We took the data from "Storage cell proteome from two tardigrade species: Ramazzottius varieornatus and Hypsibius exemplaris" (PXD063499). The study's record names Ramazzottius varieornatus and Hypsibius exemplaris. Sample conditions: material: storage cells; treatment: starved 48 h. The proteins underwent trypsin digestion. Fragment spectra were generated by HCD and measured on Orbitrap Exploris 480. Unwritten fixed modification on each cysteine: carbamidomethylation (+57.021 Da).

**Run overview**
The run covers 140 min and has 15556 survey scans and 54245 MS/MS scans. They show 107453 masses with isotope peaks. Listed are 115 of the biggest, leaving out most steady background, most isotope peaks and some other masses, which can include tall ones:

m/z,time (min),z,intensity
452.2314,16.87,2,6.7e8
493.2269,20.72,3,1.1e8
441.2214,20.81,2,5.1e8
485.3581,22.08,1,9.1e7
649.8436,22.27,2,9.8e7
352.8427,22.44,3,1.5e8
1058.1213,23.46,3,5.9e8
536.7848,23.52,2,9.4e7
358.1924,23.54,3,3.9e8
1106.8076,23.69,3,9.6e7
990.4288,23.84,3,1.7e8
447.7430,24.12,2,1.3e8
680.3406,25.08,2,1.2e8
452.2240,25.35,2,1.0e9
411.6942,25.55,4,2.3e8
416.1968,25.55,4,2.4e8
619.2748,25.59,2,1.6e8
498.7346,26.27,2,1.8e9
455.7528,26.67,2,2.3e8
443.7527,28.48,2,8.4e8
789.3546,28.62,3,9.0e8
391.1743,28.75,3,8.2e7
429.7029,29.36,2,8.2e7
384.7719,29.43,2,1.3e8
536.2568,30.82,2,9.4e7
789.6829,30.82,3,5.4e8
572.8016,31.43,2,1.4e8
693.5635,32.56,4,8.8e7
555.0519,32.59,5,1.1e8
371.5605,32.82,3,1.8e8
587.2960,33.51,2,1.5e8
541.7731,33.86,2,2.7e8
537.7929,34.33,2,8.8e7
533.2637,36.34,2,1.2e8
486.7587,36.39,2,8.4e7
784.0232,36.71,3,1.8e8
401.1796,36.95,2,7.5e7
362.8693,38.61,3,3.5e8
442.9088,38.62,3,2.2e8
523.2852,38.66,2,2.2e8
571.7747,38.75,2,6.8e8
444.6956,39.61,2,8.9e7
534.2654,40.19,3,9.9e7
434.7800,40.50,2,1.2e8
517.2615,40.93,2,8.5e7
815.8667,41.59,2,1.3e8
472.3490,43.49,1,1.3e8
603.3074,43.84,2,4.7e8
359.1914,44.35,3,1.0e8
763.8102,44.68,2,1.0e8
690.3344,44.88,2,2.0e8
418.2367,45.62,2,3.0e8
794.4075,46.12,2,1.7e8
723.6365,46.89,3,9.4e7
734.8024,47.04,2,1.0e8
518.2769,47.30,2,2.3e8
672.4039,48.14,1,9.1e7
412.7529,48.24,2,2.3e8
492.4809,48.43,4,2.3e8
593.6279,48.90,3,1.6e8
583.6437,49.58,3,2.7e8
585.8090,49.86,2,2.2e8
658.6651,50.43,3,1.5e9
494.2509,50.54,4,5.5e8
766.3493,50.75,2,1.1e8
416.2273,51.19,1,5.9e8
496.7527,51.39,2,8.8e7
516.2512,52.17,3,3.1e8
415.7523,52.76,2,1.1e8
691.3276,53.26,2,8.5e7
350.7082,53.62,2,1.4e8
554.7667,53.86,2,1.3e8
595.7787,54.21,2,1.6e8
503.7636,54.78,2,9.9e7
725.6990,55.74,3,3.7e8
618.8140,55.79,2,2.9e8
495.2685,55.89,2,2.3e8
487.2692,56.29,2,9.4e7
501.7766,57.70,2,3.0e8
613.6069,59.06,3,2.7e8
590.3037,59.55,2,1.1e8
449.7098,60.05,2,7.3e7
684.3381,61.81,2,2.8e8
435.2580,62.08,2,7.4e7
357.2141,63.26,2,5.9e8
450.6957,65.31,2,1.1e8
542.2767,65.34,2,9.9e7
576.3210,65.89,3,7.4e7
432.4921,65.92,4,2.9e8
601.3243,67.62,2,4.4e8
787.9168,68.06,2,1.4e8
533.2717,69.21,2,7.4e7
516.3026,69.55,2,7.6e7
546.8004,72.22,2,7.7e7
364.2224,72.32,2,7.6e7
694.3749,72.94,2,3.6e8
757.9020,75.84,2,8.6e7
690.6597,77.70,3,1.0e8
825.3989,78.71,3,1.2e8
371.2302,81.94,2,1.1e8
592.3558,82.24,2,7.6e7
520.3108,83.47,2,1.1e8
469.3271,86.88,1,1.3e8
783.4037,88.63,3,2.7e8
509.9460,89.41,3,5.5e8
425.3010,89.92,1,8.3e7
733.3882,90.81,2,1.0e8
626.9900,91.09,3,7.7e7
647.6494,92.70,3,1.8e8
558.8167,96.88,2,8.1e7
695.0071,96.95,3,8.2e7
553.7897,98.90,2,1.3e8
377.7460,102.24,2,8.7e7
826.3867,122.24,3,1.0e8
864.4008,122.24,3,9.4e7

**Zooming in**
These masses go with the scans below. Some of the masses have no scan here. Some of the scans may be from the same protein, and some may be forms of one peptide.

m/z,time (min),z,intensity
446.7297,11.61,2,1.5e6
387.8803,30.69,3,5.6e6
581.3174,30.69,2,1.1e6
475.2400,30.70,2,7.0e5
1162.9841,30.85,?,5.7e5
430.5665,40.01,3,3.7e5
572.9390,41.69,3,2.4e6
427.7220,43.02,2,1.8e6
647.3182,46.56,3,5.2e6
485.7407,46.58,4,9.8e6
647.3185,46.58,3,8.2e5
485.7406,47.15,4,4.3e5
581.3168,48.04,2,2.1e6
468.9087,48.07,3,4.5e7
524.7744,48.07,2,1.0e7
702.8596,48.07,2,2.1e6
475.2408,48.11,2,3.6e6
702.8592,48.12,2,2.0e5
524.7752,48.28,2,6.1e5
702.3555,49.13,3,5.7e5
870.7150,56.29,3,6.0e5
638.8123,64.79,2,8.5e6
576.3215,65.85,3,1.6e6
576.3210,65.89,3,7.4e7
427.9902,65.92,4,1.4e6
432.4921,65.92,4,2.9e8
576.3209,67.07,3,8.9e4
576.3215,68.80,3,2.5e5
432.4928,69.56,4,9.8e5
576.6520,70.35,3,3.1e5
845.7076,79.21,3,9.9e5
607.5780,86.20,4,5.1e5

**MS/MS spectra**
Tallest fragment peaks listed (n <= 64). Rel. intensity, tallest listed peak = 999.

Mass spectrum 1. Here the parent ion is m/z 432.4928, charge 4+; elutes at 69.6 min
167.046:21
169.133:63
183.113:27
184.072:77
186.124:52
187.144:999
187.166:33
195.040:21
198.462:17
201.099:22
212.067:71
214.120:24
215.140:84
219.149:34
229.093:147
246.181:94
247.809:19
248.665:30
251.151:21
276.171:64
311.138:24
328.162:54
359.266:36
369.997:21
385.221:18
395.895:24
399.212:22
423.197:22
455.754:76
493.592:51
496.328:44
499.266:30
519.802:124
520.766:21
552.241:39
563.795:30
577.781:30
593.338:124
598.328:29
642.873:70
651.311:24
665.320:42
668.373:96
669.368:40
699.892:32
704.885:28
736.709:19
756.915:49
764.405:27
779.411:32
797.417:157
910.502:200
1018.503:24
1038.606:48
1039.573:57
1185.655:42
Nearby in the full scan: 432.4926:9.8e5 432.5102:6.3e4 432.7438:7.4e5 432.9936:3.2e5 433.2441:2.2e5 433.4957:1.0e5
Top candidate: TINNVFKLEGDHLVK [high]
Protein: Secretory-abundant heat soluble protein 2 (SAHS2, J7MAN2)
Interpreted peaks: {"246.18": "y2", "359.27": "y3", "496.33": "y4", "248.67": "y4^2", "668.37": "y6", "797.42": "y7", "399.21": "y7^2", "910.50": "y8", "455.75": "y8^2", "1038.61": "y9", "519.80": "y9^2", "1185.66": "y10", "593.34": "y10^2", "395.90": "y10^3", "642.87": "y11^2", "699.89": "y12^2", "756.92": "y13^2", "215.14": "b2", "779.41": "y7-H2O", "187.14": "a2", "186.12": "int(NV-CO)", "201.10": "int(NN-CO)", "214.12": "int(NV)", "229.09": "int(NN)", "251.15": "int(HL)", "276.17": "int(FK)", "328.16": "int(NNV)", "423.20": "int(GDHL)"}

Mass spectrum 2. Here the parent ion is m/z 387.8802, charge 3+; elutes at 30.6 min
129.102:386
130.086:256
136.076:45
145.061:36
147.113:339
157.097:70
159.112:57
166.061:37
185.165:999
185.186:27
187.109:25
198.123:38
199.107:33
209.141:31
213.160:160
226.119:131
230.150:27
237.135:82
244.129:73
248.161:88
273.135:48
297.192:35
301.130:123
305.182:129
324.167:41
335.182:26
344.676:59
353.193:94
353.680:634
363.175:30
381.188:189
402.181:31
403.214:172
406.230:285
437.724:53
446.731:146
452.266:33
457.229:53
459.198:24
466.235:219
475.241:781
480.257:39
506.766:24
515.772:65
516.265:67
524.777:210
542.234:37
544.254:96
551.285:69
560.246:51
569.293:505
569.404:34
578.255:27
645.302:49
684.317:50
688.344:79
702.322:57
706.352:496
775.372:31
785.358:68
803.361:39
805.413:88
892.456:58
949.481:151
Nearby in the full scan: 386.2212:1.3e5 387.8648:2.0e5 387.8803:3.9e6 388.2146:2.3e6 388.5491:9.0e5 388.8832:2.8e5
Top candidate: LVGSVHYTGTK [high]
Protein: Secretory-abundant heat soluble protein 2 (SAHS2, J7MAN2)
Interpreted peaks: {"147.11": "y1", "248.16": "y2", "305.18": "y3", "406.23": "y4", "569.29": "y5", "706.35": "y6", "353.68": "y6^2", "805.41": "y7", "403.21": "y7^2", "892.46": "y8", "446.73": "y8^2", "949.48": "y9", "475.24": "y9^2", "524.78": "y10^2", "213.16": "b2", "129.10": "y1-H2O", "130.09": "y1-NH3", "230.15": "y2-H2O", "551.29": "y5-H2O", "688.34": "y6-H2O", "344.68": "y6-H2O^2", "437.72": "y8-H2O^2", "466.24": "y9-H2O^2", "515.77": "y10-H2O^2", "516.27": "y10-NH3^2", "185.17": "a2", "145.06": "int(GS)", "157.10": "int(VG)", "159.11": "int(SV-CO)", "187.11": "int(SV)", "209.14": "int(VH-CO)", "226.12": "int(VGS-H2O)", "237.14": "int(VH)", "244.13": "int(VGS)", "273.14": "int(HY-CO)", "301.13": "int(HY)", "324.17": "int(SVH)", "381.19": "int(GSVH)", "459.20": "int(HYTG)", "136.08": "imm. Y"}

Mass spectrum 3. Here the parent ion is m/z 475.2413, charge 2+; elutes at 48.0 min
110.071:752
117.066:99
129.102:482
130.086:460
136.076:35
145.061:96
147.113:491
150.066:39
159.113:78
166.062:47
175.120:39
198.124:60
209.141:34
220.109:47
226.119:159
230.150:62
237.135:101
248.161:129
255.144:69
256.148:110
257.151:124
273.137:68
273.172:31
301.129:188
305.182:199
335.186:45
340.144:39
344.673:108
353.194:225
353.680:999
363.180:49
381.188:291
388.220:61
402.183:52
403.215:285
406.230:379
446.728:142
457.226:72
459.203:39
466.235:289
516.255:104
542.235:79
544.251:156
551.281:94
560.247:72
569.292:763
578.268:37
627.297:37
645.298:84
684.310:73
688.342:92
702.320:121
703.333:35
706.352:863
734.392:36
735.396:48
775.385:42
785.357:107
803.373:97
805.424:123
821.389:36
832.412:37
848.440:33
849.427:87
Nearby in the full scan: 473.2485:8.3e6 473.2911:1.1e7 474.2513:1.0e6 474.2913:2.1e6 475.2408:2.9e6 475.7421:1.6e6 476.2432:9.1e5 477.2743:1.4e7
Against scan 2, this peptide measures about 212.15 Da lighter. Recurring here: scan 2's y3, y4, y5, y6, y6^2, y7, y7^2 and y8^2.
Top candidate: GSVHYTGTK [high]
Protein: Secretory-abundant heat soluble protein 2 (SAHS2, J7MAN2)
Interpreted peaks: {"147.11": "y1", "248.16": "y2", "305.18": "y3", "406.23": "y4", "569.29": "y5", "706.35": "y6", "353.68": "y6^2", "805.42": "y7", "403.22": "y7^2", "446.73": "y8^2", "145.06": "b2", "381.19": "b4", "544.25": "b5", "645.30": "b6", "702.32": "b7", "803.37": "b8", "402.18": "b8^2", "129.10": "y1-H2O", "130.09": "y1-NH3", "230.15": "y2-H2O", "388.22": "y4-H2O", "551.28": "y5-H2O", "688.34": "y6-H2O", "344.67": "y6-H2O^2", "226.12": "b3-H2O", "363.18": "b4-H2O", "684.31": "b7-H2O", "785.36": "b8-H2O", "117.07": "a2", "353.19": "a4", "516.26": "a5", "466.24": "parent-H2O^2", "209.14": "int(VH-CO)", "237.14": "int(VH)", "273.14": "int(HY-CO)", "301.13": "int(HY)", "110.07": "imm. H", "136.08": "imm. Y"}

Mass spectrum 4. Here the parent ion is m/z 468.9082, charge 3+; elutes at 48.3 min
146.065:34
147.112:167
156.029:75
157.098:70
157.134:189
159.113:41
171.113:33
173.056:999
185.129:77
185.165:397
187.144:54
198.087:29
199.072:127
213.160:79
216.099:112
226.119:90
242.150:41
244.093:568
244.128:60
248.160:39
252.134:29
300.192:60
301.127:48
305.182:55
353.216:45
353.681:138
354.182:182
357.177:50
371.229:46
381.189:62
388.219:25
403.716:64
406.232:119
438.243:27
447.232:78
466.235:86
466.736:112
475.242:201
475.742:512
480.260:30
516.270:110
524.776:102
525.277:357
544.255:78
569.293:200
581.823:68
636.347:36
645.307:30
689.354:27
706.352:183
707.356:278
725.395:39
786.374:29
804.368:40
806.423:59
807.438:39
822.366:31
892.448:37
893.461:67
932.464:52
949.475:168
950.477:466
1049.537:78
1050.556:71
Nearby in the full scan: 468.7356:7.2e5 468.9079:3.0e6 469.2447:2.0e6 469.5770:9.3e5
Compared with scan 2, this peptide measures about 243.08 Da heavier. The peaks in common include that scan's y4, y5, y6, y6^2, y8, y9, y9^2 and y10^2.
Top candidate: DGALVGSVHYTGTK [high]
Protein: Secretory-abundant heat soluble protein 2 (SAHS2, J7MAN2)
Interpreted peaks: {"147.11": "y1", "248.16": "y2", "305.18": "y3", "406.23": "y4", "569.29": "y5", "706.35": "y6", "353.68": "y6^2", "892.45": "y8", "949.48": "y9", "475.24": "y9^2", "524.78": "y10^2", "173.06": "b2", "244.09": "b3", "357.18": "b4", "388.22": "y4-H2O", "466.24": "y9-H2O^2", "636.35": "y13-H2O^2", "216.10": "a3", "157.10": "int(VG)", "157.13": "int(AL-CO)", "185.13": "int(AL)", "185.17": "int(LV-CO)", "213.16": "int(LV)", "226.12": "int(VGS-H2O)", "242.15": "int(GAL)", "244.13": "int(VGS)", "301.13": "int(HY)", "381.19": "int(GSVH)"}

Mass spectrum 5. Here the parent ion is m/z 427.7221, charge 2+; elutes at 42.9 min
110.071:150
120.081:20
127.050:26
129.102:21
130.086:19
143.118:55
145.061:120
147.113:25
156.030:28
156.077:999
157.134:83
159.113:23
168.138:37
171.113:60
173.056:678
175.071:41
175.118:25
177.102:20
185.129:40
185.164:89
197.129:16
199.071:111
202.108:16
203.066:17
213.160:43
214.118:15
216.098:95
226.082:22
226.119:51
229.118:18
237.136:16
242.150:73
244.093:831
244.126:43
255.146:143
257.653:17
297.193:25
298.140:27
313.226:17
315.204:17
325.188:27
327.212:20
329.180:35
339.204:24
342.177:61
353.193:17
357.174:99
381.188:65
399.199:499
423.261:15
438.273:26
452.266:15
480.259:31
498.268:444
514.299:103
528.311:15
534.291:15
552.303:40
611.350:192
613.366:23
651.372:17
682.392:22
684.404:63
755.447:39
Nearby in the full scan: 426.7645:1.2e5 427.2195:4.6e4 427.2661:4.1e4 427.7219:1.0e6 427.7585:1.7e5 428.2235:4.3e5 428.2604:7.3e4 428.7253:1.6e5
Against scan 4, this peptide measures about 550.27 Da lighter. The peaks in common include that scan's b2, b3 and b4. Shifted by that mass: that scan's y6 to 156.08 (y1 here), y8 to 342.18 (y3 here), y9 to 399.20 (y4 here).
Top candidate: DGALVGSVH [high]
Protein: Secretory-abundant heat soluble protein 2 (SAHS2, J7MAN2)
Interpreted peaks: {"156.08": "y1", "255.15": "y2", "342.18": "y3", "399.20": "y4", "498.27": "y5", "611.35": "y6", "682.39": "y7", "173.06": "b2", "244.09": "b3", "357.17": "b4", "237.14": "y2-H2O", "381.19": "y4-H2O", "480.26": "y5-H2O", "226.08": "b3-H2O", "145.06": "a2", "216.10": "a3", "329.18": "a4", "157.13": "int(AL-CO)", "185.13": "int(AL)", "185.16": "int(LV-CO)", "213.16": "int(LV)", "242.15": "int(GAL)", "110.07": "imm. H"}

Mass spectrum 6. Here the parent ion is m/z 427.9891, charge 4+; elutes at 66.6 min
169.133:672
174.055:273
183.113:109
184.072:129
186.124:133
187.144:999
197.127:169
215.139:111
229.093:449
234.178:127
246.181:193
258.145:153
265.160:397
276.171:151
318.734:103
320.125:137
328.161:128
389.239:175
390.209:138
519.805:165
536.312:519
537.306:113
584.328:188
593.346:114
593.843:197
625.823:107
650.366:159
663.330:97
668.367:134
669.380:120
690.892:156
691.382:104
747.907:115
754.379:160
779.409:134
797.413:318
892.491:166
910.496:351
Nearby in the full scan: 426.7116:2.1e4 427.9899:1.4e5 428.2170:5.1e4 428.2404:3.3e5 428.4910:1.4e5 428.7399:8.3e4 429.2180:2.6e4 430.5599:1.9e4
Top candidate: not identified

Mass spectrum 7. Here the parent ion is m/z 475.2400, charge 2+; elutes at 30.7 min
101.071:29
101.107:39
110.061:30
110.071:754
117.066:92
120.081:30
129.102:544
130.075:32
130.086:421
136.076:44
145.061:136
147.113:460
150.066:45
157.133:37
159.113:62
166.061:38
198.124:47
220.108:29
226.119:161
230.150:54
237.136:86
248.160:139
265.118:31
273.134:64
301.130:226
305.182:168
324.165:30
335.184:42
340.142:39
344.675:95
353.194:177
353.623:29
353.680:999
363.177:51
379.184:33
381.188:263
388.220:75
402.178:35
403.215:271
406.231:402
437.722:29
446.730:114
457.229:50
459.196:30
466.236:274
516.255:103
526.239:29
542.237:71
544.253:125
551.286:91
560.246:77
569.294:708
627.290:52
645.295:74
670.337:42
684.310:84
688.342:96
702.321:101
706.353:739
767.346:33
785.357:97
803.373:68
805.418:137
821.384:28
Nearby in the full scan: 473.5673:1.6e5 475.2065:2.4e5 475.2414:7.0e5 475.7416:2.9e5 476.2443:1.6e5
The same precursor as scan 3, but 17 min earlier. The peaks in common include scan 3's y3, y4, y5, y6, y6^2, y7, y7^2 and y8^2.
Top candidate: GSVHYTGTK [high]
Protein: Secretory-abundant heat soluble protein 2 (SAHS2, J7MAN2)
Interpreted peaks: {"147.11": "y1", "248.16": "y2", "305.18": "y3", "406.23": "y4", "569.29": "y5", "706.35": "y6", "353.68": "y6^2", "805.42": "y7", "403.22": "y7^2", "446.73": "y8^2", "145.06": "b2", "381.19": "b4", "544.25": "b5", "645.30": "b6", "702.32": "b7", "803.37": "b8", "129.10": "y1-H2O", "130.09": "y1-NH3", "230.15": "y2-H2O", "388.22": "y4-H2O", "551.29": "y5-H2O", "688.34": "y6-H2O", "344.68": "y6-H2O^2", "437.72": "y8-H2O^2", "226.12": "b3-H2O", "363.18": "b4-H2O", "526.24": "b5-H2O", "627.29": "b6-H2O", "684.31": "b7-H2O", "785.36": "b8-H2O", "117.07": "a2", "353.19": "a4", "516.26": "a5", "466.24": "parent-H2O^2", "237.14": "int(VH)", "265.12": "int(YT)", "273.13": "int(HY-CO)", "301.13": "int(HY)", "324.17": "int(SVH)", "402.18": "int(HYT)", "459.20": "int(HYTG)", "101.11": "imm. K", "110.07": "imm. H", "136.08": "imm. Y"}

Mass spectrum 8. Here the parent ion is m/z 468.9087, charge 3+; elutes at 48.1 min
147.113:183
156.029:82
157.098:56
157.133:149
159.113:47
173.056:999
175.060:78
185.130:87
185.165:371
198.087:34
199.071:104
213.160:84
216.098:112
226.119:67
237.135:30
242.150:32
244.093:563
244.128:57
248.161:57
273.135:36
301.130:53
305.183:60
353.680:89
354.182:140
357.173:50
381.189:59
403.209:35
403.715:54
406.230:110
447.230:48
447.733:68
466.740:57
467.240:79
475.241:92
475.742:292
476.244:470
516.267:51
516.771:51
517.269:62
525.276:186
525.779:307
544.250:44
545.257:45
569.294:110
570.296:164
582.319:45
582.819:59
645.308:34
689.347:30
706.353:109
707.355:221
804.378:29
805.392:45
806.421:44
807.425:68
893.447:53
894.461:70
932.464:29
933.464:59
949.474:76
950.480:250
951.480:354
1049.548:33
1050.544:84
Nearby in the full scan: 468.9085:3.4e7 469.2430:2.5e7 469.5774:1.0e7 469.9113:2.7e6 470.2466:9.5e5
Same precursor as scan 4 and at about the same time. The peaks in common include that scan's y2, y3, y4, y5, y6, y6^2, y9 and y9^2.
Top candidate: DGALVGSVHYTGTK [high]
Protein: Secretory-abundant heat soluble protein 2 (SAHS2, J7MAN2)
Interpreted peaks: {"147.11": "y1", "248.16": "y2", "305.18": "y3", "406.23": "y4", "569.29": "y5", "706.35": "y6", "353.68": "y6^2", "403.21": "y7^2", "949.47": "y9", "475.24": "y9^2", "173.06": "b2", "244.09": "b3", "516.27": "y10-NH3^2", "216.10": "a3", "226.12": "int(VGS-H2O)", "242.15": "int(GAL)", "244.13": "int(VGS)", "381.19": "int(GSVH)", "516.77": "y10-NH3^2 13C", "517.27": "y10-NH3^2 13C2"}

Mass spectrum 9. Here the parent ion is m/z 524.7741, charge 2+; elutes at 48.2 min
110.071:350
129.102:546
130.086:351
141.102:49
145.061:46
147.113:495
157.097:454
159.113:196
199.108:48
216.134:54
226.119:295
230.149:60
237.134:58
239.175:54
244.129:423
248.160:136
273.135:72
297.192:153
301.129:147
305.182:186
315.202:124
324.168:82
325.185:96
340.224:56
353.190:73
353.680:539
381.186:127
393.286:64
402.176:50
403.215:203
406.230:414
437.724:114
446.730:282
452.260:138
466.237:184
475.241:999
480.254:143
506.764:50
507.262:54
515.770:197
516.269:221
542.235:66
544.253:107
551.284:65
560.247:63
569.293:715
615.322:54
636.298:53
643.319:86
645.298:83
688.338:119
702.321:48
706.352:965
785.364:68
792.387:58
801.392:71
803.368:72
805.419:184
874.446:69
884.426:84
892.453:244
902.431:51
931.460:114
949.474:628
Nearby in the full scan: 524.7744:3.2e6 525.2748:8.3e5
Relative to scan 3, this peptide measures about 99.07 Da heavier. Recurring here: scan 3's y3, y4, y5, y6, y6^2, y7, y7^2 and y8^2. Shifted by that mass: scan 3's b2 to 244.13 (b3 here), b4 to 480.25 (b5 here), b5 to 643.32 (b6 here), b7 to 801.39 (b8 here), b8 to 902.43 (b9 here).
Top candidate: VGSVHYTGTK [high]
Protein: Secretory-abundant heat soluble protein 2 (SAHS2, J7MAN2)
Interpreted peaks: {"147.11": "y1", "248.16": "y2", "305.18": "y3", "406.23": "y4", "569.29": "y5", "706.35": "y6", "353.68": "y6^2", "805.42": "y7", "403.22": "y7^2", "892.45": "y8", "446.73": "y8^2", "949.47": "y9", "475.24": "y9^2", "157.10": "b2", "244.13": "b3", "480.25": "b5", "643.32": "b6", "801.39": "b8", "902.43": "b9", "130.09": "y1-NH3", "230.15": "y2-H2O", "551.28": "y5-H2O", "688.34": "y6-H2O", "874.45": "y8-H2O", "437.72": "y8-H2O^2", "931.46": "y9-H2O", "466.24": "y9-H2O^2", "226.12": "b3-H2O", "325.19": "b4-H2O", "884.43": "b9-H2O", "129.10": "a2", "216.13": "a3", "452.26": "a5", "615.32": "a6", "515.77": "parent-H2O^2", "145.06": "int(GS)", "237.13": "int(VH)", "273.14": "int(HY-CO)", "301.13": "int(HY)", "324.17": "int(SVH)", "381.19": "int(GSVH)", "402.18": "int(HYT)", "110.07": "imm. H", "516.27": "parent-H2O^2 13C"}

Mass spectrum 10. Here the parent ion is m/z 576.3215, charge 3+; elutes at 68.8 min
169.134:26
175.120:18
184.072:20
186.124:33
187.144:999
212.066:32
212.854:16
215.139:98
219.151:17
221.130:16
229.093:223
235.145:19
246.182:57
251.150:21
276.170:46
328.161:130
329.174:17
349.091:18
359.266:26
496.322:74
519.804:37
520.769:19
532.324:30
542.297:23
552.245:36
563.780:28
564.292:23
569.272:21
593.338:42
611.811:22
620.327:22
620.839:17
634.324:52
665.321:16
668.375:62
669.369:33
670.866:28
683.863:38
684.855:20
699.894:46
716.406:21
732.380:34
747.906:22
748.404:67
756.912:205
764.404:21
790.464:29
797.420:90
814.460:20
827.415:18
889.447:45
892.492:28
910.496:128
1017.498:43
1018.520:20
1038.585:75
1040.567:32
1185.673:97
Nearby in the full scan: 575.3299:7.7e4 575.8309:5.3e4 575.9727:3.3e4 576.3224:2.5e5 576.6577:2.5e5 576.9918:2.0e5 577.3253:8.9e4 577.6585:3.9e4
Same neutral mass as scan 1, at another charge. Shared peaks include scan 1's y7, y8, y9, y9^2, y10, y10^2, y12^2 and y13^2.
Top candidate: TINNVFKLEGDHLVK [high]
Protein: Secretory-abundant heat soluble protein 2 (SAHS2, J7MAN2)
Interpreted peaks: {"246.18": "y2", "359.27": "y3", "496.32": "y4", "668.38": "y6", "797.42": "y7", "910.50": "y8", "1038.59": "y9", "519.80": "y9^2", "1185.67": "y10", "593.34": "y10^2", "699.89": "y12^2", "756.91": "y13^2", "215.14": "b2", "542.30": "b5", "684.86": "b12^2", "892.49": "y8-H2O", "747.91": "y13-H2O^2", "748.40": "y13-NH3^2", "732.38": "b13-H2O^2", "187.14": "a2", "229.09": "int(NN)", "251.15": "int(HL)", "276.17": "int(FK)", "328.16": "int(NNV)"}

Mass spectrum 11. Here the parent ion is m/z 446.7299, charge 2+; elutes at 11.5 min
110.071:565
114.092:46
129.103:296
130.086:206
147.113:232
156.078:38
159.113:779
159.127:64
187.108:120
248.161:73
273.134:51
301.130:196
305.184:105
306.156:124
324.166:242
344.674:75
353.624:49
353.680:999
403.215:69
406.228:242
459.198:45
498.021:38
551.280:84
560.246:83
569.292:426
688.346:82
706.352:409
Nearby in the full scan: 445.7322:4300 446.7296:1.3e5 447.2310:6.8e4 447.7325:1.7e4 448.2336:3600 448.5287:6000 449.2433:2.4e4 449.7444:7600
Relative to scan 7, the neutral mass is about 57.02 Da lighter. The peaks in common include that scan's y1, y2, y3, y4, y5, y6, y6^2 and y7^2. Moved by the same mass: that scan's b4 to 324.17 (b3 here).
Top candidate: SVHYTGTK [high]
Protein: Secretory-abundant heat soluble protein 2 (SAHS2, J7MAN2)
Interpreted peaks: {"147.11": "y1", "248.16": "y2", "305.18": "y3", "406.23": "y4", "569.29": "y5", "706.35": "y6", "353.68": "y6^2", "403.22": "y7^2", "187.11": "b2", "324.17": "b3", "129.10": "y1-H2O", "130.09": "y1-NH3", "551.28": "y5-H2O", "688.35": "y6-H2O", "344.67": "y6-H2O^2", "306.16": "b3-H2O", "159.11": "a2", "273.13": "int(HY-CO)", "301.13": "int(HY)", "459.20": "int(HYTG)", "110.07": "imm. H"}

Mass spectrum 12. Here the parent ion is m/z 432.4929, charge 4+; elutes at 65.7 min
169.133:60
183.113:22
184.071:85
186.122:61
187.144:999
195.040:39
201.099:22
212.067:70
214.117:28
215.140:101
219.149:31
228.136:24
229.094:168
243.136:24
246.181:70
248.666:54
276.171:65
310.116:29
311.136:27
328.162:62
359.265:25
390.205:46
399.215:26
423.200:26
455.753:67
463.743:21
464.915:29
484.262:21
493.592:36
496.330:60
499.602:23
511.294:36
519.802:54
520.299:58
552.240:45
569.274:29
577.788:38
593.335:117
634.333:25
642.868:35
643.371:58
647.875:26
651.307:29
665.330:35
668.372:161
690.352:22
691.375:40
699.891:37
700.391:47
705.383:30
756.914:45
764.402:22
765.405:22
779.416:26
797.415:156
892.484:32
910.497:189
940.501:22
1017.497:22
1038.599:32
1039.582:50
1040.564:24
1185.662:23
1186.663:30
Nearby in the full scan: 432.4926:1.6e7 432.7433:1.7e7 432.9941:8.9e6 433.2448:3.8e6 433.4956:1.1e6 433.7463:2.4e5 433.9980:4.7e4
Same neutral mass as scan 10, at another charge, but 3 min earlier. Shared peaks include that scan's y7, y8, y9, y9^2, y10, y10^2, y12^2 and y13^2.
Top candidate: TINNVFKLEGDHLVK [high]
Protein: Secretory-abundant heat soluble protein 2 (SAHS2, J7MAN2)
Interpreted peaks: {"246.18": "y2", "359.27": "y3", "248.67": "y4^2", "668.37": "y6", "797.42": "y7", "399.22": "y7^2", "910.50": "y8", "455.75": "y8^2", "1038.60": "y9", "519.80": "y9^2", "1185.66": "y10", "593.34": "y10^2", "642.87": "y11^2", "699.89": "y12^2", "756.91": "y13^2", "215.14": "b2", "390.21": "y7-H2O^2", "892.48": "y8-H2O", "691.38": "y12-NH3^2", "187.14": "a2", "186.12": "int(NV-CO)", "201.10": "int(NN-CO)", "214.12": "int(NV)", "228.14": "int(IN)", "229.09": "int(NN)", "243.14": "int(LE)", "276.17": "int(FK)", "310.12": "int(GDH)", "328.16": "int(NNV)", "423.20": "int(GDHL)", "520.30": "y9^2 13C", "700.39": "y12^2 13C", "1186.66": "y10 13C"}

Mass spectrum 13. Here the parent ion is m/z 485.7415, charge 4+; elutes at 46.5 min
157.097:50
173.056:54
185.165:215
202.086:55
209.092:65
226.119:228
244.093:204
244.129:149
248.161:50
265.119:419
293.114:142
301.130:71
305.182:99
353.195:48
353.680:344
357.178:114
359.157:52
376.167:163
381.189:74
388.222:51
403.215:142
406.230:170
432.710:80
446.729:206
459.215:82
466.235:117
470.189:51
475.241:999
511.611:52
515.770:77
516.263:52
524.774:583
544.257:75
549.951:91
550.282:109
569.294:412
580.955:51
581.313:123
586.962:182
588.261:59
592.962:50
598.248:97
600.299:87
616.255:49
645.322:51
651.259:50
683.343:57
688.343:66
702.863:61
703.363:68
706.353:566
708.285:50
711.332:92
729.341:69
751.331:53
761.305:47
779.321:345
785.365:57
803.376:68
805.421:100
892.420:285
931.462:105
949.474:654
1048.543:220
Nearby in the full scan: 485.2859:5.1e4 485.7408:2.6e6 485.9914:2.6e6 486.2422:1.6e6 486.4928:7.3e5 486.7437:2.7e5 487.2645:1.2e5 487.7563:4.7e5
Compared with scan 8, the neutral mass is about 535.23 Da heavier. Shared peaks include scan 8's y3, y4, y5, y6, y6^2, y7^2, y9 and y9^2. Shifted by that mass: scan 8's b2 to 708.29 (b6 here), b3 to 779.32 (b7 here).
Top candidate: YEDKDGALVGSVHYTGTK [high]
Protein: Secretory-abundant heat soluble protein 2 (SAHS2, J7MAN2)
Interpreted peaks: {"248.16": "y2", "305.18": "y3", "406.23": "y4", "569.29": "y5", "706.35": "y6", "353.68": "y6^2", "805.42": "y7", "403.22": "y7^2", "446.73": "y8^2", "949.47": "y9", "475.24": "y9^2", "1048.54": "y10", "524.77": "y10^2", "581.31": "y11^2", "702.86": "y14^2", "511.61": "y15^3", "549.95": "y16^3", "592.96": "y17^3", "293.11": "b2", "651.26": "b5", "708.29": "b6", "779.32": "b7", "388.22": "y4-H2O", "688.34": "y6-H2O", "931.46": "y9-H2O", "466.24": "y9-H2O^2", "515.77": "y10-H2O^2", "516.26": "y10-NH3^2", "761.31": "b7-H2O", "265.12": "a2", "751.33": "a7", "157.10": "int(VG)", "173.06": "int(DG)", "244.09": "int(DGA)", "244.13": "int(DK)", "301.13": "int(HY)", "357.18": "int(DGAL)", "359.16": "int(DKD)", "381.19": "int(GSVH)", "550.28": "y16^3 13C", "703.36": "y14^2 13C"}

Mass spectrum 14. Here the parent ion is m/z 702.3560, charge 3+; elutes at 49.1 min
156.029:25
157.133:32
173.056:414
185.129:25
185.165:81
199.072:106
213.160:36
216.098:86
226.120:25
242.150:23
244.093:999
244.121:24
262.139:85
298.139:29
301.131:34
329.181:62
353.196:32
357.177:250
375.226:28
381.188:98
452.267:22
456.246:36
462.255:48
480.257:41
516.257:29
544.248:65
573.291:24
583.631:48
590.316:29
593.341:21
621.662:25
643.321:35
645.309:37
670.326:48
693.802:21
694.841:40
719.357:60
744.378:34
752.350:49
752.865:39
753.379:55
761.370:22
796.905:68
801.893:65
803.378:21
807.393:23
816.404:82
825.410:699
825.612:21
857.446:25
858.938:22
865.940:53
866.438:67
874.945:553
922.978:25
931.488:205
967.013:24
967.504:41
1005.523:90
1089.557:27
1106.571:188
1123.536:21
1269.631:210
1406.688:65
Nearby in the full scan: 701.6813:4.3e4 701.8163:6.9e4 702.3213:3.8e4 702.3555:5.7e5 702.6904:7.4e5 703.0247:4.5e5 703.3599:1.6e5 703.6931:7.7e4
Compared with scan 8, the neutral mass is about 700.34 Da heavier. Recurring here: scan 8's b2 and b3. Shifted by that mass, divided by the ion's charge: scan 8's y3 to 1005.52 (y9 here), y4 to 1106.57 (y10 here), y5 to 1269.63 (y11 here), y6 to 1406.69 (y12 here), y7^2 to 753.38 (y13^2 here).
Top candidate: DGALVGSVHYTGTKEQSLDK [high]
Protein: Secretory-abundant heat soluble protein 2 (SAHS2, J7MAN2)
Interpreted peaks: {"262.14": "y2", "375.23": "y3", "462.26": "y4", "590.32": "y5", "719.36": "y6", "1005.52": "y9", "1106.57": "y10", "1269.63": "y11", "1406.69": "y12", "753.38": "y13^2", "796.91": "y14^2", "825.41": "y15^2", "874.95": "y16^2", "931.49": "y17^2", "967.01": "y18^2", "173.06": "b2", "244.09": "b3", "357.18": "b4", "456.25": "b5", "573.29": "y5-NH3", "694.84": "y12-H2O^2", "744.38": "y13-H2O^2", "816.40": "y15-H2O^2", "865.94": "y16-H2O^2", "866.44": "y16-NH3^2", "922.98": "y17-NH3^2", "216.10": "a3", "329.18": "a4", "157.13": "int(AL-CO)", "185.13": "int(AL)", "185.17": "int(LV-CO)", "213.16": "int(LV)", "242.15": "int(GAL)", "301.13": "int(HY)", "381.19": "int(GSVH)"}

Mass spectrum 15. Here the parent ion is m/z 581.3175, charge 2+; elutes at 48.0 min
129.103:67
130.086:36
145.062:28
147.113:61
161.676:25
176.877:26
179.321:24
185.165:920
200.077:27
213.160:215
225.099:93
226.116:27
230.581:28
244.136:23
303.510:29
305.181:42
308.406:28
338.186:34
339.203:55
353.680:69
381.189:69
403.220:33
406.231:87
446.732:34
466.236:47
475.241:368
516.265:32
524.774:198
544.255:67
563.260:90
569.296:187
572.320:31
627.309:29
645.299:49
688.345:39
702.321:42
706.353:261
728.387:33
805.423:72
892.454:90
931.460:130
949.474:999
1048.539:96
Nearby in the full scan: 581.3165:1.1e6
Same neutral mass as scan 2, at another charge, but 17 min later. Recurring here: that scan's y6, y6^2, y7, y8, y8^2, y9, y9^2 and y10^2.
Top candidate: LVGSVHYTGTK [high]
Protein: Secretory-abundant heat soluble protein 2 (SAHS2, J7MAN2)
Interpreted peaks: {"147.11": "y1", "305.18": "y3", "406.23": "y4", "569.30": "y5", "706.35": "y6", "353.68": "y6^2", "805.42": "y7", "892.45": "y8", "446.73": "y8^2", "949.47": "y9", "475.24": "y9^2", "1048.54": "y10", "524.77": "y10^2", "213.16": "b2", "129.10": "y1-H2O", "130.09": "y1-NH3", "688.35": "y6-H2O", "931.46": "y9-H2O", "466.24": "y9-H2O^2", "516.27": "y10-NH3^2", "339.20": "b4-H2O", "185.17": "a2", "145.06": "int(GS)", "381.19": "int(GSVH)"}

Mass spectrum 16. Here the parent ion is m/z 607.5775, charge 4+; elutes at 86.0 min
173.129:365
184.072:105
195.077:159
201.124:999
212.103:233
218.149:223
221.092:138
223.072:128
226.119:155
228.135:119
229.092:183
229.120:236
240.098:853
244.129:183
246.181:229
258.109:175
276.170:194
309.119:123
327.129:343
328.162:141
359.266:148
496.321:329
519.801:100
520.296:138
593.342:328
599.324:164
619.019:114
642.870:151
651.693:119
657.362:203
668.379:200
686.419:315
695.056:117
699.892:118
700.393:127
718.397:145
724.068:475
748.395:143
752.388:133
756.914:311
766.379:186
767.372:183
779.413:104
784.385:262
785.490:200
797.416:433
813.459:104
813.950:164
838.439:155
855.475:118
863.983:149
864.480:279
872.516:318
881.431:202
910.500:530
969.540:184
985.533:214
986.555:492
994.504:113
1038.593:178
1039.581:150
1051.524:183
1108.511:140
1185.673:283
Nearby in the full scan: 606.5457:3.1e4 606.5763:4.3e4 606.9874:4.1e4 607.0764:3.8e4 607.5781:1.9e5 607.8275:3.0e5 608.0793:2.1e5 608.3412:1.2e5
Against scan 10, this peptide measures about 700.34 Da heavier. Shared peaks include scan 10's y7, y8, y9, y9^2, y10, y10^2, y12^2 and y13^2.
Top candidate: EQSLDKTINNVFKLEGDHLVK [high]
Protein: Secretory-abundant heat soluble protein 2 (SAHS2, J7MAN2)
Interpreted peaks: {"246.18": "y2", "359.27": "y3", "496.32": "y4", "668.38": "y6", "797.42": "y7", "910.50": "y8", "1038.59": "y9", "519.80": "y9^2", "1185.67": "y10", "593.34": "y10^2", "642.87": "y11^2", "699.89": "y12^2", "756.91": "y13^2", "813.46": "y14^2", "863.98": "y15^2", "619.02": "y16^3", "985.53": "y17^2", "657.36": "y17^3", "695.06": "y18^3", "724.07": "y19^3", "258.11": "b2", "779.41": "y7-H2O", "748.40": "y13-NH3^2", "855.48": "y15-NH3^2", "240.10": "b2-H2O", "327.13": "b3-H2O", "784.39": "b7-H2O", "173.13": "int(SL-CO)", "201.12": "int(SL)", "228.14": "int(IN)", "229.09": "int(NN)", "229.12": "int(LD)", "244.13": "int(DK)", "276.17": "int(FK)", "328.16": "int(NNV)", "700.39": "y12^2 13C", "864.48": "y15^2 13C"}

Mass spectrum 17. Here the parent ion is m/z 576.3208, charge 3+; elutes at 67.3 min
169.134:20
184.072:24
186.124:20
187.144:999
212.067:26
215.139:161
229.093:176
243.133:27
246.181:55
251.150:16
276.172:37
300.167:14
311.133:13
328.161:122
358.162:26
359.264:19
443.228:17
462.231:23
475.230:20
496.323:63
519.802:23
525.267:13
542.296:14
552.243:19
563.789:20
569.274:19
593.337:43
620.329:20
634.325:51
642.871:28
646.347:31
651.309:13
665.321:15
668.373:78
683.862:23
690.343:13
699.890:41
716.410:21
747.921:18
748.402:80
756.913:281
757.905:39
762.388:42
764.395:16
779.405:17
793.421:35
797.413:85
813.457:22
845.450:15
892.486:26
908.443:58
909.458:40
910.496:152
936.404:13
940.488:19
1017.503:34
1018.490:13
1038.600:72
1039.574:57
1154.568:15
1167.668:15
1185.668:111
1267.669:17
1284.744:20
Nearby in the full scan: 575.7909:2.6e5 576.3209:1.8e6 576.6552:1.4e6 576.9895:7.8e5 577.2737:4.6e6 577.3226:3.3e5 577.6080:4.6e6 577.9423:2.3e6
The same neutral mass as scan 1, in a different charge state, but 2 min earlier. The peaks in common include scan 1's y8, y9, y9^2, y10, y10^2, y11^2, y12^2 and y13^2.
Top candidate: TINNVFKLEGDHLVK [high]
Protein: Secretory-abundant heat soluble protein 2 (SAHS2, J7MAN2)
Interpreted peaks: {"246.18": "y2", "359.26": "y3", "496.32": "y4", "668.37": "y6", "797.41": "y7", "910.50": "y8", "1038.60": "y9", "519.80": "y9^2", "1185.67": "y10", "593.34": "y10^2", "1284.74": "y11", "642.87": "y11^2", "699.89": "y12^2", "756.91": "y13^2", "813.46": "y14^2", "215.14": "b2", "443.23": "b4", "542.30": "b5", "779.41": "y7-H2O", "892.49": "y8-H2O", "1167.67": "y10-H2O", "747.92": "y13-H2O^2", "748.40": "y13-NH3^2", "525.27": "b5-NH3", "187.14": "a2", "229.09": "int(NN)", "243.13": "int(LE)", "251.15": "int(HL)", "276.17": "int(FK)", "328.16": "int(NNV)", "475.23": "int(NNVF)"}

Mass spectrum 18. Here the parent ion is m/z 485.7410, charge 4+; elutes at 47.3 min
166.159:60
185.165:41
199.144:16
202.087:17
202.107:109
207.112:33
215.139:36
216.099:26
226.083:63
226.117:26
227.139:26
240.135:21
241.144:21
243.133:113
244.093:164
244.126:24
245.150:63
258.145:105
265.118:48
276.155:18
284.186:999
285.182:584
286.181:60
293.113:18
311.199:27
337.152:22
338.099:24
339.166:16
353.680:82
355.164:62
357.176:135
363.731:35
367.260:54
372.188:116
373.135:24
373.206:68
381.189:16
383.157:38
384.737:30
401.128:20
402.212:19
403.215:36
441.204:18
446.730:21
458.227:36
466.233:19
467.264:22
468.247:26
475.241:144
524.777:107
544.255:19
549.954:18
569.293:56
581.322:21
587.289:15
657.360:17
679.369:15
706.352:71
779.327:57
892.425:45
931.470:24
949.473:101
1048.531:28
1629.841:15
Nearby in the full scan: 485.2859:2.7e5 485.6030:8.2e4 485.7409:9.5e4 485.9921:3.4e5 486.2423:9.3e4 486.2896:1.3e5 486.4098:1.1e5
Same precursor as scan 13. Recurring here: scan 13's y7^2, y8^2, y9, y9^2, y10, y10^2, y11^2 and y16^3.
Top candidate: YEDKDGALVGSVHYTGTK [fairly high]
Protein: Secretory-abundant heat soluble protein 2 (SAHS2, J7MAN2)
Interpreted peaks: {"569.29": "y5", "706.35": "y6", "353.68": "y6^2", "403.22": "y7^2", "446.73": "y8^2", "949.47": "y9", "475.24": "y9^2", "1048.53": "y10", "524.78": "y10^2", "581.32": "y11^2", "549.95": "y16^3", "293.11": "b2", "779.33": "b7", "931.47": "y9-H2O", "466.23": "y9-H2O^2", "1629.84": "y16-H2O", "265.12": "a2"}

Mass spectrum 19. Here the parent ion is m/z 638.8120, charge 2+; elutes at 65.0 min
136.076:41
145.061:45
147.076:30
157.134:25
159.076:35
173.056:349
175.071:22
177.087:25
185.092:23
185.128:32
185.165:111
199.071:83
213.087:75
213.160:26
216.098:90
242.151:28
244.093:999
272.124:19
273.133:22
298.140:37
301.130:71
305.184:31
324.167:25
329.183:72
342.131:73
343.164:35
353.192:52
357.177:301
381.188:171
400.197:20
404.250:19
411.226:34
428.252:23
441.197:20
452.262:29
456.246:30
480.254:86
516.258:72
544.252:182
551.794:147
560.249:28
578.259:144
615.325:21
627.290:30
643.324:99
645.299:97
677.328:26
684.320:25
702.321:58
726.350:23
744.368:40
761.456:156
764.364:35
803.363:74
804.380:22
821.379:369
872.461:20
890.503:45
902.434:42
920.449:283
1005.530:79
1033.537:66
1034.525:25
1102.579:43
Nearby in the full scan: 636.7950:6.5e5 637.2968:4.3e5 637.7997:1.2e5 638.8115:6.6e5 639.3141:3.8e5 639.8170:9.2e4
Against scan 4, the neutral mass is about 128.09 Da lighter. The peaks in common include that scan's b2, b3 and b4. Moved by the same mass: scan 4's y3 to 177.09 (y2 here), y5 to 441.20 (y4 here), y6 to 578.26 (y5 here), y8 to 764.36 (y7 here), y9 to 821.38 (y8 here).
Top candidate: DGALVGSVHYTGT [high]
Protein: Secretory-abundant heat soluble protein 2 (SAHS2, J7MAN2)
Interpreted peaks: {"177.09": "y2", "441.20": "y4", "578.26": "y5", "677.33": "y6", "764.36": "y7", "821.38": "y8", "920.45": "y9", "1033.54": "y10", "173.06": "b2", "244.09": "b3", "357.18": "b4", "456.25": "b5", "159.08": "y2-H2O", "560.25": "y5-H2O", "803.36": "y8-H2O", "902.43": "y9-H2O", "145.06": "a2", "216.10": "a3", "329.18": "a4", "428.25": "a5", "157.13": "int(AL-CO)", "185.13": "int(AL)", "185.17": "int(LV-CO)", "213.16": "int(LV)", "242.15": "int(GAL)", "273.13": "int(HY-CO)", "301.13": "int(HY)", "324.17": "int(SVH)", "381.19": "int(GSVH)", "400.20": "int(VHY)", "136.08": "imm. Y"}

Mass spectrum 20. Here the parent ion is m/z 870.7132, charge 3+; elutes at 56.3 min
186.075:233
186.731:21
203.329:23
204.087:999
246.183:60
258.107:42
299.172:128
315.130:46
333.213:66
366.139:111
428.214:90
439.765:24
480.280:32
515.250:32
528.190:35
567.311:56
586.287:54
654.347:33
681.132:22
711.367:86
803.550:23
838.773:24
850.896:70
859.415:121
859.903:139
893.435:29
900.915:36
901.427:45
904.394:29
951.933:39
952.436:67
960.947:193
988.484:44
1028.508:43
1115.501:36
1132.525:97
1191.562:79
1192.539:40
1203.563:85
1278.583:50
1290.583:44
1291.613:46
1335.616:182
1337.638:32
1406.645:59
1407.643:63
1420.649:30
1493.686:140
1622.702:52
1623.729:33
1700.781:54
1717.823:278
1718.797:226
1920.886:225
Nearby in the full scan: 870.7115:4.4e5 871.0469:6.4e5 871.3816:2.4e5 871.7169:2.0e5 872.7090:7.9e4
Top candidate: LGQESAGSYN[Glycan:HexNAc2Hex3]GSSFSVK [fairly high]
Protein: Secretory-abundant heat soluble protein 2 (SAHS2, J7MAN2)
Interpreted peaks: {"246.18": "y2", "333.21": "y3", "480.28": "y4", "567.31": "y5", "654.35": "y6", "711.37": "y7", "988.48": "y9", "1132.53": "y11", "1203.56": "y12", "1290.58": "y13", "299.17": "b3", "428.21": "b4", "515.25": "b5", "586.29": "b6", "1115.50": "y11-NH3", "186.08": "HexNAc-H2O oxonium", "204.09": "HexNAc oxonium", "366.14": "HexHexNAc oxonium", "528.19": "Hex2HexNAc oxonium", "859.42": "Y0^2", "960.95": "Y1^2", "1717.82": "Y0", "1920.89": "Y1", "258.11": "int(QE)", "315.13": "int(GQE)"}

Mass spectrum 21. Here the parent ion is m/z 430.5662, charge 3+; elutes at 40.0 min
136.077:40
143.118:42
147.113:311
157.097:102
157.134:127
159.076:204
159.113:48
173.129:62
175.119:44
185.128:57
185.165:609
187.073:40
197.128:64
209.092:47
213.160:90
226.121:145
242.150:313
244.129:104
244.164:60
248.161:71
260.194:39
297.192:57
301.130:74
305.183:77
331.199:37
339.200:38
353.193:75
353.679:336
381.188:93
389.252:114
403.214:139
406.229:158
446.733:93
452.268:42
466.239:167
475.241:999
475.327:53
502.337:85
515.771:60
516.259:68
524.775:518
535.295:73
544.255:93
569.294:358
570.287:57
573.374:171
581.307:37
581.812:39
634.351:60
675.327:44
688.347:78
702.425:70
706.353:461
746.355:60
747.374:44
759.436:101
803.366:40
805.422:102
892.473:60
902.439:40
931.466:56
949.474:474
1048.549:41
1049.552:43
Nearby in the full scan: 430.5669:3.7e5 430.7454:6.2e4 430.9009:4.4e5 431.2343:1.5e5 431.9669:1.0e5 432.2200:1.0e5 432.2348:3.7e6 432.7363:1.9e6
Against scan 4, this peptide measures about 115.03 Da lighter. Shared peaks include that scan's y3, y4, y5, y6, y6^2, y9, y9^2 and y10^2. Shifted by that mass: that scan's b4 to 242.15 (b3 here).
Top candidate: GALVGSVHYTGTK [high]
Protein: Secretory-abundant heat soluble protein 2 (SAHS2, J7MAN2)
Interpreted peaks: {"147.11": "y1", "248.16": "y2", "305.18": "y3", "406.23": "y4", "569.29": "y5", "706.35": "y6", "353.68": "y6^2", "805.42": "y7", "403.21": "y7^2", "446.73": "y8^2", "949.47": "y9", "475.24": "y9^2", "1048.55": "y10", "524.78": "y10^2", "242.15": "b3", "688.35": "y6-H2O", "931.47": "y9-H2O", "466.24": "y9-H2O^2", "515.77": "y10-H2O^2", "516.26": "y10-NH3^2", "157.10": "int(VG)", "157.13": "int(AL-CO)", "159.08": "int(TG)", "185.13": "int(AL)", "185.17": "int(LV-CO)", "213.16": "int(LV)", "226.12": "int(VGS-H2O)", "244.13": "int(VGS)", "301.13": "int(HY)", "381.19": "int(GSVH)", "136.08": "imm. Y", "1049.55": "y10 13C"}

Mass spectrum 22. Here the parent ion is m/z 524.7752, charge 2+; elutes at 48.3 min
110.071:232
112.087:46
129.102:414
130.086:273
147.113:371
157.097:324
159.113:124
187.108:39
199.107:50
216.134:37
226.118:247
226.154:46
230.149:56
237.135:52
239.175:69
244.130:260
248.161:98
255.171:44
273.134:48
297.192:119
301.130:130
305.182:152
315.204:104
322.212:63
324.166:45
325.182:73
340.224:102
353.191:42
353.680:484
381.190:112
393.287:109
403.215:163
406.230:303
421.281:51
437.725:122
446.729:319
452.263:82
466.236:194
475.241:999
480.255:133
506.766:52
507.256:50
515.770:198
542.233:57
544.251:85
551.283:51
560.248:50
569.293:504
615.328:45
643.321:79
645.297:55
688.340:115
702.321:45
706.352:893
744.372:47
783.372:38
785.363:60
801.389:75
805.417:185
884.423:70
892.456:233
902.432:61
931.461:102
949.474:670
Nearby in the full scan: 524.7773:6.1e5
Same precursor as scan 9 and at about the same time. Recurring here: scan 9's y6, y6^2, y7, y7^2, y8, y8^2, y9 and y9^2.
Top candidate: VGSVHYTGTK [high]
Protein: Secretory-abundant heat soluble protein 2 (SAHS2, J7MAN2)
Interpreted peaks: {"147.11": "y1", "248.16": "y2", "305.18": "y3", "406.23": "y4", "569.29": "y5", "706.35": "y6", "353.68": "y6^2", "805.42": "y7", "403.22": "y7^2", "892.46": "y8", "446.73": "y8^2", "949.47": "y9", "475.24": "y9^2", "157.10": "b2", "244.13": "b3", "480.26": "b5", "643.32": "b6", "744.37": "b7", "801.39": "b8", "902.43": "b9", "130.09": "y1-NH3", "230.15": "y2-H2O", "551.28": "y5-H2O", "688.34": "y6-H2O", "437.73": "y8-H2O^2", "931.46": "y9-H2O", "466.24": "y9-H2O^2", "226.12": "b3-H2O", "783.37": "b8-H2O", "884.42": "b9-H2O", "129.10": "a2", "216.13": "a3", "452.26": "a5", "615.33": "a6", "515.77": "parent-H2O^2", "159.11": "int(SV-CO)", "187.11": "int(SV)", "237.14": "int(VH)", "273.13": "int(HY-CO)", "301.13": "int(HY)", "324.17": "int(SVH)", "381.19": "int(GSVH)", "110.07": "imm. H"}

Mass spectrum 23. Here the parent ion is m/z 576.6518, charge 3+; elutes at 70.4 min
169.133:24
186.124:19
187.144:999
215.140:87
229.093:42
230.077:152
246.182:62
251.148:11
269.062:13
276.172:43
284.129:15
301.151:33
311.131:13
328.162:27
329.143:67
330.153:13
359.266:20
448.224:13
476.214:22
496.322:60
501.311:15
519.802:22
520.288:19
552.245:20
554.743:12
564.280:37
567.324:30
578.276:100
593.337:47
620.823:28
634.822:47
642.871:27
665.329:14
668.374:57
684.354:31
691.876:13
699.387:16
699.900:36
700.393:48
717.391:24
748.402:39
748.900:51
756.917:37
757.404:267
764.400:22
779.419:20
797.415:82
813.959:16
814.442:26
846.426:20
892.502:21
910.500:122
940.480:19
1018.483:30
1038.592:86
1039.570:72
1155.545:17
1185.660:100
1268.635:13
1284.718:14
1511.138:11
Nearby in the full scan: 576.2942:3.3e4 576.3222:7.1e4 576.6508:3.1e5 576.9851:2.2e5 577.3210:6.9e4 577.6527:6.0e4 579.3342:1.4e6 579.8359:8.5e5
Top candidate: TIN[Deamidated]NVFKLEGDHLVK [low]; or TINN[Deamidated]VFKLEGDHLVK [low]
The doubt is over which residue is modified.
Protein: Secretory-abundant heat soluble protein 2 (SAHS2, J7MAN2)
Interpreted peaks (top candidate): {"246.18": "y2", "359.27": "y3", "496.32": "y4", "668.37": "y6", "797.42": "y7", "910.50": "y8", "1038.59": "y9", "519.80": "y9^2", "1185.66": "y10", "593.34": "y10^2", "1284.72": "y11", "642.87": "y11^2", "699.90": "y12^2", "757.40": "y13^2", "813.96": "y14^2", "215.14": "b2", "892.50": "y8-H2O", "748.40": "y13-H2O^2", "748.90": "y13-NH3^2", "187.14": "a2", "230.08": "int(N[Deamidated]N)", "276.17": "int(FK)", "329.14": "int(N[Deamidated]NV)", "476.21": "int(N[Deamidated]NVF)"}

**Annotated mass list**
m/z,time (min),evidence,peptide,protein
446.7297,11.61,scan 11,SVHYTGTK,SAHS2
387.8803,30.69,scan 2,LVGSVHYTGTK,SAHS2
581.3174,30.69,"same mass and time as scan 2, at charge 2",LVGSVHYTGTK,SAHS2
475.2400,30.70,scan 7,GSVHYTGTK,SAHS2
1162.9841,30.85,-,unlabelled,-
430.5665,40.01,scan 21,GALVGSVHYTGTK,SAHS2
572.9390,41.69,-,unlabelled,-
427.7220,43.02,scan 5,DGALVGSVH,SAHS2
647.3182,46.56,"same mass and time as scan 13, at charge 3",YEDKDGALVGSVHYTGTK,SAHS2
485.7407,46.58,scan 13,YEDKDGALVGSVHYTGTK,SAHS2
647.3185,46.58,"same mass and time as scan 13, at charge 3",YEDKDGALVGSVHYTGTK,SAHS2
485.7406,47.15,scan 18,YEDKDGALVGSVHYTGTK,SAHS2
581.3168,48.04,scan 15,LVGSVHYTGTK,SAHS2
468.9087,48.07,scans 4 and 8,DGALVGSVHYTGTK,SAHS2
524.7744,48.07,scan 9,VGSVHYTGTK,SAHS2
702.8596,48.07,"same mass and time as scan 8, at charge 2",DGALVGSVHYTGTK,SAHS2
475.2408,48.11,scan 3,GSVHYTGTK,SAHS2
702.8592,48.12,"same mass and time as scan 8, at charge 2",DGALVGSVHYTGTK,SAHS2
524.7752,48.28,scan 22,VGSVHYTGTK,SAHS2
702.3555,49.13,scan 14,DGALVGSVHYTGTKEQSLDK,SAHS2
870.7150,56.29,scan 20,LGQESAGSYN[Glycan:HexNAc2Hex3]GSSFSVK,SAHS2
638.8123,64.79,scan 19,DGALVGSVHYTGT,SAHS2
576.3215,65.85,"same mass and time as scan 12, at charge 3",TINNVFKLEGDHLVK,SAHS2
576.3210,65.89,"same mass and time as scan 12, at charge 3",TINNVFKLEGDHLVK,SAHS2
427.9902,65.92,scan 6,unlabelled,-
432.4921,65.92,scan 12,TINNVFKLEGDHLVK,SAHS2
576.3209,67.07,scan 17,TINNVFKLEGDHLVK,SAHS2
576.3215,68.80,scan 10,TINNVFKLEGDHLVK,SAHS2
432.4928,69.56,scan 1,TINNVFKLEGDHLVK,SAHS2
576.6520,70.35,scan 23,TIN[Deamidated]NVFKLEGDHLVK (site uncertain),SAHS2
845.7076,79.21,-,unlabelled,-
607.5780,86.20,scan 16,EQSLDKTINNVFKLEGDHLVK,SAHS2

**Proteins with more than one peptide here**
- Scans 1, 2, 3, 4, 5, 7, 8, 9, 10, 11, 12, 13, 14, 15, 16, 17, 18, 19, 20, 21, 22 and 23: 13 peptides of Secretory-abundant heat soluble protein 2 (SAHS2, J7MAN2). These scans cover residues 102-157 of its 174 residues.